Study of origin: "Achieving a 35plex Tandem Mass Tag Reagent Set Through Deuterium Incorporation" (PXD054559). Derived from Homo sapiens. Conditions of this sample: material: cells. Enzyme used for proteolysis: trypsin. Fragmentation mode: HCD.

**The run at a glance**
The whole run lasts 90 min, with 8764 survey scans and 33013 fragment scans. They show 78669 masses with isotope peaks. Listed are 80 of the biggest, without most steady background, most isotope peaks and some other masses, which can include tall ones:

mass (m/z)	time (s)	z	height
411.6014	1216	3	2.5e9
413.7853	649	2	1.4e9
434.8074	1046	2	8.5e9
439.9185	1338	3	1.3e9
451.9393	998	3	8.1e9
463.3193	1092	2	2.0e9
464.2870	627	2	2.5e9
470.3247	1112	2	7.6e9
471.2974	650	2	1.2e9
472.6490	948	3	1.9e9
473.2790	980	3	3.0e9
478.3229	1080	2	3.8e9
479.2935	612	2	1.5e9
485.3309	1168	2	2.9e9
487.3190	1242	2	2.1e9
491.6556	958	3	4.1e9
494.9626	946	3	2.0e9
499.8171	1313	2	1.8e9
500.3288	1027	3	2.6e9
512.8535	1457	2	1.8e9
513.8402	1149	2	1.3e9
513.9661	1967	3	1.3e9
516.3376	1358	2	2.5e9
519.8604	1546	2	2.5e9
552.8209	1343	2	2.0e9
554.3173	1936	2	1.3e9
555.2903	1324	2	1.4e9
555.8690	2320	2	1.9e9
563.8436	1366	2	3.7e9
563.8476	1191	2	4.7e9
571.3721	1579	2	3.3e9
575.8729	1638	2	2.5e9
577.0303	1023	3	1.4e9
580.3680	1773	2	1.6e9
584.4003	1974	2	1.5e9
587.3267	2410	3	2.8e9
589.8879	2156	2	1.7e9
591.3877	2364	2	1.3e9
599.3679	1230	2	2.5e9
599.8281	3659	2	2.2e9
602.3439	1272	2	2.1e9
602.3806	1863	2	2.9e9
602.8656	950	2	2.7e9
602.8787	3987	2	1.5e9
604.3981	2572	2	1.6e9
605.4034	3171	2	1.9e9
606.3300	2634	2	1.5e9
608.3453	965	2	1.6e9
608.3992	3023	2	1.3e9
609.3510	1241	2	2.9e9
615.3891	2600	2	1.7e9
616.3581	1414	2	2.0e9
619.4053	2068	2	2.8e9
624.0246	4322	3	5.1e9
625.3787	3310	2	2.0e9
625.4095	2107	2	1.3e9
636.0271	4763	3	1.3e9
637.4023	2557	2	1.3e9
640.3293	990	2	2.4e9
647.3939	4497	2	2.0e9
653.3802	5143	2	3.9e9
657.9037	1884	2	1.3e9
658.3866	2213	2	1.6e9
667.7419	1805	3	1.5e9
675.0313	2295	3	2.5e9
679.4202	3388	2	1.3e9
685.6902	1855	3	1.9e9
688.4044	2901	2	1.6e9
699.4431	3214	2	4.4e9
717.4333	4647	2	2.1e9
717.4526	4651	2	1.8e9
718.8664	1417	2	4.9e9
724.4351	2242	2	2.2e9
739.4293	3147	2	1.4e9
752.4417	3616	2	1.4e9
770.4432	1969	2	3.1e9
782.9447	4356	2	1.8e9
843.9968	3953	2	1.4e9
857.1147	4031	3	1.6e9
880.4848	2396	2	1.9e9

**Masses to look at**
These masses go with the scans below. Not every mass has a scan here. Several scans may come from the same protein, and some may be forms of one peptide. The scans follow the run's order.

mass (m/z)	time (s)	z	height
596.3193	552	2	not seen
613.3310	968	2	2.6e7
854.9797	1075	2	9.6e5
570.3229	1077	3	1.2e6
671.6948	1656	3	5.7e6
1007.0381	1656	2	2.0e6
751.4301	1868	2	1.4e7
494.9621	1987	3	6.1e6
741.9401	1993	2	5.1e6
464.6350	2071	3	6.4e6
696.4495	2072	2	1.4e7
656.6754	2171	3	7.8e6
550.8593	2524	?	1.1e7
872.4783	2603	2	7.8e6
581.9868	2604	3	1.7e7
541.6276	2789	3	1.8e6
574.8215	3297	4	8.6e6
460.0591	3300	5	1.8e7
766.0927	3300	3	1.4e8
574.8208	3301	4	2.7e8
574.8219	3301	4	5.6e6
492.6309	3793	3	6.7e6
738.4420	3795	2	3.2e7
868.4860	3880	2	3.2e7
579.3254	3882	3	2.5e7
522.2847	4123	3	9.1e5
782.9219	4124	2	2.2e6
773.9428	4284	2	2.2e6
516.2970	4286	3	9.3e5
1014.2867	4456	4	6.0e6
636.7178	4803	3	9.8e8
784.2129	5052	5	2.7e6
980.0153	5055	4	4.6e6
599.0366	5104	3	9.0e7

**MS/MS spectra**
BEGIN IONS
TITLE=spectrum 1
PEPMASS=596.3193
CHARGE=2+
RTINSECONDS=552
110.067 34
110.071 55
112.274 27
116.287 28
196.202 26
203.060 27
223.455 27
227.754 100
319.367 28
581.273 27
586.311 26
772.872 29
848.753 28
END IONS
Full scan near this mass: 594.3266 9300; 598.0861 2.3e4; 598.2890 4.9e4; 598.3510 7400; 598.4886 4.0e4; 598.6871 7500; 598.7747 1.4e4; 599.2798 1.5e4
Best candidate: no peptide assigned

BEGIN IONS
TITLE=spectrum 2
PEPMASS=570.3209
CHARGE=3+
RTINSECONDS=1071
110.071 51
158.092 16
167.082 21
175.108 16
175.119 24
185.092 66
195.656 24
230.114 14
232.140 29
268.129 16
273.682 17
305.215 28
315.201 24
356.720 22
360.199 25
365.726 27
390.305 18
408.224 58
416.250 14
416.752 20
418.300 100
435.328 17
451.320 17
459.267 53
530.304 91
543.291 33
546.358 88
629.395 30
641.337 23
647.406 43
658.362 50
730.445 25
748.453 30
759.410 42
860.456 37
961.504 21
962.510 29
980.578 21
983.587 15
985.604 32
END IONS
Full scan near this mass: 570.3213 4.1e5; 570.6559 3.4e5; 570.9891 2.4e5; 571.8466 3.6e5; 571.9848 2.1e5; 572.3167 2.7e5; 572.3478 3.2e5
Best candidate: (tmtpro)-IQTTTTTQAVQGR - 99%
Ions assigned: y1 (175.119), y2 (232.140), y3 (360.199), y4 (459.267), y5 (530.304), y6 (658.362), y7 (759.410), y8 (860.456), y9 (961.504), b1 (418.300), b2 (546.358), b3 (647.406), b4 (748.453), y1-NH3 (158.092), y6-NH3 (641.337), b3-H2O (629.395), b4-H2O (730.445), a1 (390.305), int(QT) (230.114), tag ion (305.215)

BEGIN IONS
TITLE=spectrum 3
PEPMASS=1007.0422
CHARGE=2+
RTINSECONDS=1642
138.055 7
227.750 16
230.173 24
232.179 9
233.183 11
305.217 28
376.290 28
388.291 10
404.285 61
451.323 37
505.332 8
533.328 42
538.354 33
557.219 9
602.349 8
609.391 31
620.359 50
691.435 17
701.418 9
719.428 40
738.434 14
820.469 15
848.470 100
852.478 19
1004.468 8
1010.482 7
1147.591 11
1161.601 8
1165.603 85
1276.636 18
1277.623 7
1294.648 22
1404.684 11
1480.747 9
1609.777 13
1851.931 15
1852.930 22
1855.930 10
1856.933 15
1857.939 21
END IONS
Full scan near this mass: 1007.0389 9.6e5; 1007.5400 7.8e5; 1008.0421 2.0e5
Best candidate: (tmtpro)-VESVEPSENEASK(tmtpro) - 99%
Ions assigned: y1 (451.323), y2 (538.354), y3 (609.391), y4 (738.434), y5 (852.478), y8 (1165.603), y9 (1294.648), y11 (1480.747), b1 (404.285), b2 (533.328), b3 (620.359), b4 (719.428), b5 (848.470), b8 (1161.601), b10 (1404.684), y8-H2O (1147.591), y9-H2O (1276.636), y9-NH3 (1277.623), b3-H2O (602.349), b4-H2O (701.418), a1 (376.290), a2 (505.332), a4 (691.435), int(PSENE) (557.219), tag ion (305.217)

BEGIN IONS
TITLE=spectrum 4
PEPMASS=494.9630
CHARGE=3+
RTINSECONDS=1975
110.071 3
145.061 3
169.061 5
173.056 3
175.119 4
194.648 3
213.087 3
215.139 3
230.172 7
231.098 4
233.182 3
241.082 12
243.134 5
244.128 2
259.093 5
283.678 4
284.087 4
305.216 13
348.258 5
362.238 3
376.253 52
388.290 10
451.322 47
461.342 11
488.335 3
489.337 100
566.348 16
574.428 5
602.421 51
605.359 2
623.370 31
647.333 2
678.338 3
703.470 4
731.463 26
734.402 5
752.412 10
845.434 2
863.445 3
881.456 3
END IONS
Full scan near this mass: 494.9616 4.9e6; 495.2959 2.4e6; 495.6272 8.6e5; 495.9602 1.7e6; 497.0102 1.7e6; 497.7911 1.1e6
Best candidate: (tmtpro)-AIIEEGDK(tmtpro) - 99%
Ions assigned: y1 (451.322), y2 (566.348), y2++ (283.678), y3 (623.370), y4 (752.412), y5 (881.456), b1 (376.253), b2 (489.337), b3 (602.421), b4 (731.463), y3-H2O (605.359), y4-H2O (734.402), y5-H2O (863.445), a1 (348.258), a2 (461.342), a3 (574.428), a4 (703.470), int(GD-CO) (145.061), int(GD) (173.056), int(IE-CO) (215.139), int(EE-CO) (231.098), int(EE-H2O) (241.082), int(IE) (243.134), int(EE) (259.093), tag ion (305.216)

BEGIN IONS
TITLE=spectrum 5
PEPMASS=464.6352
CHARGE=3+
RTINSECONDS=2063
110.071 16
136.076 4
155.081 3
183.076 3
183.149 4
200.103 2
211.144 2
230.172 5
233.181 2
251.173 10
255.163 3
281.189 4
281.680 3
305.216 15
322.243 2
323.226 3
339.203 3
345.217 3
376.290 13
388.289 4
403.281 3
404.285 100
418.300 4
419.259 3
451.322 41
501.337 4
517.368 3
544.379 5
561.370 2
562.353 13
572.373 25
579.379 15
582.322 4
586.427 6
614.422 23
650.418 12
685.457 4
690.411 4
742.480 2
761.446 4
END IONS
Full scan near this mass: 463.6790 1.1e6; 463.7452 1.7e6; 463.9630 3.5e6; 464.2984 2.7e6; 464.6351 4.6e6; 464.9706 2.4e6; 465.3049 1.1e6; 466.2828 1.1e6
Best candidate: (tmtpro)-VPAIQQK(tmtpro) - 99%
Ions assigned: y1 (451.322), y2 (579.379), b1 (404.285), b2 (501.337), b3 (572.373), b4 (685.457), y2-H2O (561.370), y2-NH3 (562.353), y2-NH3++ (281.680), y3-NH3 (690.411), a1 (376.290), a3 (544.379), tag ion (305.216)

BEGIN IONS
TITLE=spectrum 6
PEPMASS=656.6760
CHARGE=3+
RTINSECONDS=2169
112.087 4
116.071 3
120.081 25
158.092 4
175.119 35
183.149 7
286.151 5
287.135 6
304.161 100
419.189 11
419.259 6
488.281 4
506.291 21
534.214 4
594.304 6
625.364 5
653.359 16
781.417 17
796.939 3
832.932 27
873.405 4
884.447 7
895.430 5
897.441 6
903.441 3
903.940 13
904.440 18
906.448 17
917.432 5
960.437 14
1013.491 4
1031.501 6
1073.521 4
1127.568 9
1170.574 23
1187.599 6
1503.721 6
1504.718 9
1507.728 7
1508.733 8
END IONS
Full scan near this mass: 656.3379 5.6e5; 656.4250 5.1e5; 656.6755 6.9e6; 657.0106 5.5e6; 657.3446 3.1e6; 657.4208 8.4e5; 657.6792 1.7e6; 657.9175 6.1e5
Best candidate: (tmtpro)-NSFQPISSLRDDER - 99%
Ions assigned: y1 (175.119), y2 (304.161), y3 (419.189), y4 (534.214), y10 (1187.599), y10++ (594.304), b1 (419.259), b2 (506.291), b3 (653.359), b4 (781.417), b12++ (832.932), y1-NH3 (158.092), y2-H2O (286.151), y2-NH3 (287.135), y7-NH3 (873.405), y8-NH3 (960.437), y9-NH3 (1073.521), y10-NH3 (1170.574), b2-H2O (488.281), a3 (625.364), imm(R-NH3) (112.087), imm(F) (120.081)

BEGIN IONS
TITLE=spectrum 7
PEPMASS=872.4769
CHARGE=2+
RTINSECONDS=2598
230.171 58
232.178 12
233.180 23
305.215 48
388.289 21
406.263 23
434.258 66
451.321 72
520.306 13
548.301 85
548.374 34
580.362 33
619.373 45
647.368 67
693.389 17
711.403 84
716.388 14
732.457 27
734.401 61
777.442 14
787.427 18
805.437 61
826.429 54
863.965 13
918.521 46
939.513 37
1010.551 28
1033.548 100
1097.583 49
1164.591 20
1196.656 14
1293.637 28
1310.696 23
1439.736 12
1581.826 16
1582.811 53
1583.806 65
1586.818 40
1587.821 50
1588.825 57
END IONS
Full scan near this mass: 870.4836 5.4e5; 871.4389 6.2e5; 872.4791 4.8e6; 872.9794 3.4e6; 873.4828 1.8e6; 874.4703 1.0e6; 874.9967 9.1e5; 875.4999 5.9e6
Best candidate: (tmtpro)-ENVSALDMEK(tmtpro) - 99%
Ions assigned: y1 (451.321), y2 (580.362), y3 (711.403), y4 (826.429), y5 (939.513), y6 (1010.551), y7 (1097.583), y8 (1196.656), y9 (1310.696), b1 (434.258), b2 (548.301), b3 (647.368), b4 (734.401), b5 (805.437), b6 (918.521), b7 (1033.548), b8 (1164.591), b9 (1293.637), y3-H2O (693.389), b4-H2O (716.388), b5-H2O (787.427), a1 (406.263), a2 (520.306), a3 (619.373), a5 (777.442), prec-NH3++ (863.965), tag ion (305.215)

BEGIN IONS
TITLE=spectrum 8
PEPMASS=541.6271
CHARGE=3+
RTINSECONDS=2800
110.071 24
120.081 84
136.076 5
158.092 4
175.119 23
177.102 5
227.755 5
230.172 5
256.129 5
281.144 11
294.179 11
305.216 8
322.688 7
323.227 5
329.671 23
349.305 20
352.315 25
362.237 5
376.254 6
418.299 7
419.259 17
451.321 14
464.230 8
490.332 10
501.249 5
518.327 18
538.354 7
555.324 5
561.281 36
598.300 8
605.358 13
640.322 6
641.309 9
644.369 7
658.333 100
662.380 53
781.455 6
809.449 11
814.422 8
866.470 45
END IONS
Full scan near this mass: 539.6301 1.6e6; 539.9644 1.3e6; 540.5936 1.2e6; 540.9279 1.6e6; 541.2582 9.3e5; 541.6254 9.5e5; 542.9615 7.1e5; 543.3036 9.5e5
Best candidate: (tmtpro)-GGVSGFGVPPASMR - 99%
Ions assigned: y1 (175.119), y4 (464.230), y5 (561.281), y5++ (281.144), y6 (658.333), y6++ (329.671), y8 (814.422), b1 (362.237), b2 (419.259), b3 (518.327), b4 (605.358), b5 (662.380), b6 (809.449), b7 (866.470), y1-NH3 (158.092), y6-H2O (640.322), y6-NH3 (641.309), y10-NH3++ (501.249), b5-H2O (644.369), a3 (490.332), a6 (781.455), int(PAS) (256.129), imm(F) (120.081), tag ion (305.216)

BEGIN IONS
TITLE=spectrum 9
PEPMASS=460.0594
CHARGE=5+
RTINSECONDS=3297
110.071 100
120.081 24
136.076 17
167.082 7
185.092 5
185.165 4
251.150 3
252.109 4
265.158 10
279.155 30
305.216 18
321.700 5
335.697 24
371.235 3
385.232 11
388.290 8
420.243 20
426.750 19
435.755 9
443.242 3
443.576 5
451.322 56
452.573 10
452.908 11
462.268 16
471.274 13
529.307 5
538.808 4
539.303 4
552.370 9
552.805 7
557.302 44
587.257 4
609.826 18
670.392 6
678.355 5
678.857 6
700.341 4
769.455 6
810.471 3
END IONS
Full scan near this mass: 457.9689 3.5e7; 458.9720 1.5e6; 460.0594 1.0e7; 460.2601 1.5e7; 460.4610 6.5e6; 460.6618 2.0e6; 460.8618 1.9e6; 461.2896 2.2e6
Best candidate: (tmtpro)-DHLVTAYNHLFETK(tmtpro) - 99%
Ions assigned: y1 (451.322), y2 (552.370), b1 (420.243), b2 (557.302), b2++ (279.155), b3 (670.392), b3++ (335.697), b4 (769.455), b4++ (385.232), b5++ (435.755), b6++ (471.274), b7++ (552.805), b8++ (609.826), b9++ (678.355), b9+++ (452.573), y4-H2O (810.471), b5-H2O++ (426.750), b6-H2O++ (462.268), a2 (529.307), int(HL) (251.150), int(NH) (252.109), imm(H) (110.071), imm(F) (120.081), imm(Y) (136.076), tag ion (305.216), b9+++ M+1 (452.908), b9++ M+1 (678.857)

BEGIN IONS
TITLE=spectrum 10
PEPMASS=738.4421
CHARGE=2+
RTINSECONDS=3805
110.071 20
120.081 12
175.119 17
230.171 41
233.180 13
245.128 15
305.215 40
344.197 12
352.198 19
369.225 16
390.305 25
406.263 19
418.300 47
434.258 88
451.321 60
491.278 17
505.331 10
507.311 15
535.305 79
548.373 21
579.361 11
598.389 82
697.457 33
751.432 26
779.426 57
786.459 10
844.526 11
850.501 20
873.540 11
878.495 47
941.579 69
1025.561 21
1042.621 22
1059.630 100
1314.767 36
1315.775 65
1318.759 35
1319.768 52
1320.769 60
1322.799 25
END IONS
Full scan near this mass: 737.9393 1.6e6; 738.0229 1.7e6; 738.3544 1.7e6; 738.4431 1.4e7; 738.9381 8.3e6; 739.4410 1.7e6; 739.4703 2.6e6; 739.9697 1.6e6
Best candidate: (tmtpro)-ETPFVFK(tmtpro) - 99%
Ions assigned: y1 (451.321), y2 (598.389), y3 (697.457), y4 (844.526), y5 (941.579), y6 (1042.621), b1 (434.258), b2 (535.305), b4 (779.426), b5 (878.495), b6 (1025.561), a1 (406.263), a2 (507.311), a4 (751.432), a5 (850.501), int(PF) (245.128), int(PFV) (344.197), imm(F) (120.081), tag ion (305.215)

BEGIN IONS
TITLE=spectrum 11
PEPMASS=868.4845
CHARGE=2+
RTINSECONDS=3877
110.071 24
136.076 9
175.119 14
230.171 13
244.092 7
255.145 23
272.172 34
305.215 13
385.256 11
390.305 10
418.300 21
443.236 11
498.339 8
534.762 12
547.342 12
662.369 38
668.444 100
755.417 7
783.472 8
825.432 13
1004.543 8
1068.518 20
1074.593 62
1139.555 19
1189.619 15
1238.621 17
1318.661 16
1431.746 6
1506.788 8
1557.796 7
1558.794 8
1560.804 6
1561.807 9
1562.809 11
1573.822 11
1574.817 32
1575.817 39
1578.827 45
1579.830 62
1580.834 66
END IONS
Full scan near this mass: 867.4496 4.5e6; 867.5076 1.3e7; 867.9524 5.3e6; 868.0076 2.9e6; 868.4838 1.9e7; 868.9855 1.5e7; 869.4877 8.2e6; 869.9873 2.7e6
Best candidate: (tmtpro)-LEDYQDAVIIPR - 99%
Ions assigned: y1 (175.119), y2 (272.172), y3 (385.256), y4 (498.339), y6 (668.444), y7 (783.472), y9 (1074.593), y10 (1189.619), y11 (1318.661), b1 (418.300), b2 (547.342), b3 (662.369), b4 (825.432), b6 (1068.518), b7 (1139.555), b8 (1238.621), y2-NH3 (255.145), a1 (390.305), int(QD) (244.092), imm(Y) (136.076), tag ion (305.215)

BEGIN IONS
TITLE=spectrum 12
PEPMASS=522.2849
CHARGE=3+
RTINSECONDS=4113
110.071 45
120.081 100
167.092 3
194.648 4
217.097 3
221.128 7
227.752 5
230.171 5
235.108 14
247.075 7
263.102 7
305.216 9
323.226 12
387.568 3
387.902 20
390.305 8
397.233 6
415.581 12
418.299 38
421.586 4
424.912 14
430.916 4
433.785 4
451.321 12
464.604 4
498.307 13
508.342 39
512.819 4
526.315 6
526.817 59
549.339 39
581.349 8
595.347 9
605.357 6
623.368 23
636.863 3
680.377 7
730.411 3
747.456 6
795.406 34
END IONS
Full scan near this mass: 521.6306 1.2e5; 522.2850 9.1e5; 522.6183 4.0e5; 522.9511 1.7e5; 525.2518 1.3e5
Best candidate: (tmtpro)-LMMDFDGK(tmtpro) - 99%
Ions assigned: y1 (451.321), y2 (508.342), y3 (623.368), b1 (418.299), b2 (549.339), b3 (680.377), b4 (795.406), y3-H2O (605.357), a1 (390.305), int(DF-CO) (235.108), int(MD) (247.075), int(DF) (263.102), imm(F) (120.081), tag ion (305.216)

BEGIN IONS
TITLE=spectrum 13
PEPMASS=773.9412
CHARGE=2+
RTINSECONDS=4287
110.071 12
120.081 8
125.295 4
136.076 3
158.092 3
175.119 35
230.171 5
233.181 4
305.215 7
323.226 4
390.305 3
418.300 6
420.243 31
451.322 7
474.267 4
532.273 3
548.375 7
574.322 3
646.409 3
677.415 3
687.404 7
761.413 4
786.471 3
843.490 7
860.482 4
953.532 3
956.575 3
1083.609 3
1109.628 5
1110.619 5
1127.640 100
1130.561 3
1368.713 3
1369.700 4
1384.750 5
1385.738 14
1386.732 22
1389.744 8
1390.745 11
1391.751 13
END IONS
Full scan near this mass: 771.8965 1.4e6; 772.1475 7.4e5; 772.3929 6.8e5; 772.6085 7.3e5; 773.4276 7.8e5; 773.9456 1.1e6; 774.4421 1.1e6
Best candidate: (tmtpro)-DPGIVGLLTSDR - 99%
Ions assigned: y1 (175.119), y7 (761.413), y8 (860.482), y11 (1127.640), b1 (420.243), b3 (574.322), b4 (687.404), b5 (786.471), b6 (843.490), b7 (956.575), y1-NH3 (158.092), y11-H2O (1109.628), y11-NH3 (1110.619), tag ion (305.215)

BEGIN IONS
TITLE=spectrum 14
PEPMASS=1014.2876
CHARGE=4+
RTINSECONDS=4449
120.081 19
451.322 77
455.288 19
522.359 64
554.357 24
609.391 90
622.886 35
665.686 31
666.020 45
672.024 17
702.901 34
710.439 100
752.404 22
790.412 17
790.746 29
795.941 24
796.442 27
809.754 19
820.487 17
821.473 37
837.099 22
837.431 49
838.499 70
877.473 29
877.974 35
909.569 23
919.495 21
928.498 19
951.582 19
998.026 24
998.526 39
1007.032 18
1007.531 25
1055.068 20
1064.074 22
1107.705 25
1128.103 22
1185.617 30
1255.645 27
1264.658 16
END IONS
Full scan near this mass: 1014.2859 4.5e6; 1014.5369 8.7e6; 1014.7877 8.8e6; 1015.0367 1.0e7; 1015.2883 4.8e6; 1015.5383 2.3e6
Best candidate: (tmtpro)-K(tmtpro)GDVVHC(cam)WYTGTLQDGTVFDTNIQTSAK(tmtpro) - 99%
Ions assigned: y1 (451.322), y2 (522.359), y3 (609.391), y4 (710.439), y5 (838.499), y6 (951.582), b3 (909.569), b3++ (455.288), b5 (1107.705), b5++ (554.357), b6++ (622.886), b7++ (702.901), b8++ (795.941), b9++ (877.473), b12++ (1007.032), b15+++ (790.412), y5-H2O (820.487), y5-NH3 (821.473), b12-H2O++ (998.026), b12-NH3++ (998.526), b13-NH3++ (1055.068), b17-NH3++ (1255.645), imm(F) (120.081), b15+++ M+1 (790.746), b8++ M+1 (796.442), b9++ M+1 (877.974), b12++ M+1 (1007.531)

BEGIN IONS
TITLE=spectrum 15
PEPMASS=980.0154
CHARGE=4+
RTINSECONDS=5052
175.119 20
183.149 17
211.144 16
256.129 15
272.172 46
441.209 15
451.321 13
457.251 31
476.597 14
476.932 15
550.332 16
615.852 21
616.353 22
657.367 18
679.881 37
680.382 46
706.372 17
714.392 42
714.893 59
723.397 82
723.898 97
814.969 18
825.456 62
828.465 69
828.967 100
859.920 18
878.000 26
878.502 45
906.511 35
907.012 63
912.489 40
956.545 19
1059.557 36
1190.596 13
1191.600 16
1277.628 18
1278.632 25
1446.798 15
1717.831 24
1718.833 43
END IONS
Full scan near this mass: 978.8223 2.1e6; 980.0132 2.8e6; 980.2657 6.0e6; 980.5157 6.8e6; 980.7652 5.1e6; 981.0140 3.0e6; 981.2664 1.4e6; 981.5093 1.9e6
Best candidate: (tmtpro)-RQPNISVMQSPLVGVTSTPGTGQSMFSPASIGQPR - 99%
Ions assigned: y1 (175.119), y2 (272.172), y4 (457.251), y6 (657.367), y8 (825.456), y9 (912.489), y10 (1059.557), y11 (1190.596), y12 (1277.628), y17 (1717.831), b7++ (550.332), b8++ (615.852), b9++ (679.881), b10++ (723.397), b12++ (828.465), b13++ (878.000), b14++ (906.511), b10-H2O++ (714.392), int(PL-CO) (183.149), int(PL) (211.144), int(TPG) (256.129), int(PGTGQ) (441.209), b8++ M+1 (616.353), b9++ M+1 (680.382), b10-H2O++ M+1 (714.893), b10++ M+1 (723.898), b12++ M+1 (828.967), b13++ M+1 (878.502), b14++ M+1 (907.012), y11 M+1 (1191.600), y12 M+1 (1278.632), y17 M+1 (1718.833)

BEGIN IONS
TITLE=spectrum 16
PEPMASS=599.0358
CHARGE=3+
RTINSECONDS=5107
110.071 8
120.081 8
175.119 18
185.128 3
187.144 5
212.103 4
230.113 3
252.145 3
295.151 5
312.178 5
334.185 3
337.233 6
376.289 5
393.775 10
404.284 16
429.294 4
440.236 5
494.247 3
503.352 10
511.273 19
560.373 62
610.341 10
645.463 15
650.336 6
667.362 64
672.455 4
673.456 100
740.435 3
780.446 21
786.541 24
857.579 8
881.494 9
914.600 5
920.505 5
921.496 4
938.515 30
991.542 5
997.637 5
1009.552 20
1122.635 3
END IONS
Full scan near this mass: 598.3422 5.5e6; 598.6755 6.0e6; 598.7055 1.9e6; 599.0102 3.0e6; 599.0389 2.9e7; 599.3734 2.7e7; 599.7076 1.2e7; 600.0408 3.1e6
Best candidate: (tmtpro)-VVGLLAGTLGVAQHR - 99%
Ions assigned: y1 (175.119), y2 (312.178), y3 (440.236), y4 (511.273), y5 (610.341), y6 (667.362), y6++ (334.185), y7 (780.446), y8 (881.494), y9 (938.515), y10 (1009.552), y11 (1122.635), b1 (404.284), b2 (503.352), b3 (560.373), b4 (673.456), b5 (786.541), b6 (857.579), b7 (914.600), y2-NH3 (295.151), y4-NH3 (494.247), y6-NH3 (650.336), y9-H2O (920.505), y9-NH3 (921.496), y10-H2O (991.542), b8-H2O (997.637), a1 (376.289), a4 (645.463), int(LA) (185.128), int(AGT-H2O) (212.103), int(AGT) (230.113), imm(H) (110.071)

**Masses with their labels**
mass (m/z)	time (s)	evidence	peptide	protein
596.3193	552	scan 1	unlabelled	-
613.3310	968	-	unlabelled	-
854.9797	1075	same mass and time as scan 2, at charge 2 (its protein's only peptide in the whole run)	(tmtpro)-IQTTTTTQAVQGR	NBEA (rests on one peptide)
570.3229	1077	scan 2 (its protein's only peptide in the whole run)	(tmtpro)-IQTTTTTQAVQGR	NBEA (rests on one peptide)
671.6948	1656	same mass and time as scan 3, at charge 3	(tmtpro)-VESVEPSENEASK(tmtpro)	PNN
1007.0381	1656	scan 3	(tmtpro)-VESVEPSENEASK(tmtpro)	PNN
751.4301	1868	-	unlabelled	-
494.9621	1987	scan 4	(tmtpro)-AIIEEGDK(tmtpro)	DNAJC13
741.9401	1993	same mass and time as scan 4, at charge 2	(tmtpro)-AIIEEGDK(tmtpro)	DNAJC13
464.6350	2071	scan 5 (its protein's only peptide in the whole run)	(tmtpro)-VPAIQQK(tmtpro)	WASHC3 (rests on one peptide)
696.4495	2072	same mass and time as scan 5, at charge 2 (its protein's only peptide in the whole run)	(tmtpro)-VPAIQQK(tmtpro)	WASHC3 (rests on one peptide)
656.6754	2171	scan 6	(tmtpro)-NSFQPISSLRDDER	RBM10
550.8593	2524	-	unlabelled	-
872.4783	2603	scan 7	(tmtpro)-ENVSALDMEK(tmtpro)	PNN
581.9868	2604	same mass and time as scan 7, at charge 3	(tmtpro)-ENVSALDMEK(tmtpro)	PNN
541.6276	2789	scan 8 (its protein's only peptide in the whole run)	(tmtpro)-GGVSGFGVPPASMR	DERL1 (rests on one peptide)
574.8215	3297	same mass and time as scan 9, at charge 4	(tmtpro)-DHLVTAYNHLFETK(tmtpro)	FKBP3
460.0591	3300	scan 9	(tmtpro)-DHLVTAYNHLFETK(tmtpro)	FKBP3
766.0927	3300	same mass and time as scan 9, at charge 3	(tmtpro)-DHLVTAYNHLFETK(tmtpro)	FKBP3
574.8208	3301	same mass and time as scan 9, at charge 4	(tmtpro)-DHLVTAYNHLFETK(tmtpro)	FKBP3
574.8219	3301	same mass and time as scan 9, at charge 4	(tmtpro)-DHLVTAYNHLFETK(tmtpro)	FKBP3
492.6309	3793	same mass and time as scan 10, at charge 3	(tmtpro)-ETPFVFK(tmtpro)	DICER1
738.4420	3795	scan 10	(tmtpro)-ETPFVFK(tmtpro)	DICER1
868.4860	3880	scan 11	(tmtpro)-LEDYQDAVIIPR	DICER1
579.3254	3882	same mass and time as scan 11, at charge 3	(tmtpro)-LEDYQDAVIIPR	DICER1
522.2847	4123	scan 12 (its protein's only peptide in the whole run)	(tmtpro)-LMMDFDGK(tmtpro)	RBM47 (rests on one peptide)
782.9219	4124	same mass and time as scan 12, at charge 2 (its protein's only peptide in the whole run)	(tmtpro)-LMMDFDGK(tmtpro)	RBM47 (rests on one peptide)
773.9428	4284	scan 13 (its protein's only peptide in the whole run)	(tmtpro)-DPGIVGLLTSDR	AMDHD2 (rests on one peptide)
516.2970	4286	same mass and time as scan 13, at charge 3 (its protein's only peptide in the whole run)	(tmtpro)-DPGIVGLLTSDR	AMDHD2 (rests on one peptide)
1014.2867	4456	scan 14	(tmtpro)-K(tmtpro)GDVVHC(cam)WYTGTLQDGTVFDTNIQTSAK(tmtpro)	FKBP3
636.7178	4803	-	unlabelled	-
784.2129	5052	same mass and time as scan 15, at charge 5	(tmtpro)-RQPNISVMQSPLVGVTSTPGTGQSMFSPASIGQPR	NUP35
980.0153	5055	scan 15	(tmtpro)-RQPNISVMQSPLVGVTSTPGTGQSMFSPASIGQPR	NUP35
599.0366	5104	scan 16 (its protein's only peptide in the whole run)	(tmtpro)-VVGLLAGTLGVAQHR	DPH2 (rests on one peptide)

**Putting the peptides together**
- Scans 3 and 7: 2 peptides of Pinin (PNN, Q9H307). These scans cover residues 411-423 and 447-456 of its 717 residues.
- Scans 9 and 14: 2 peptides of Peptidyl-prolyl cis-trans isomerase FKBP3 (FKBP3, Q00688). These scans cover residues 57-70 and 127-154 of its 224 residues.
- Scans 10 and 11: 2 peptides of Endoribonuclease Dicer (DICER1, Q9UPY3). These scans cover residues 917-935 of its 1922 residues.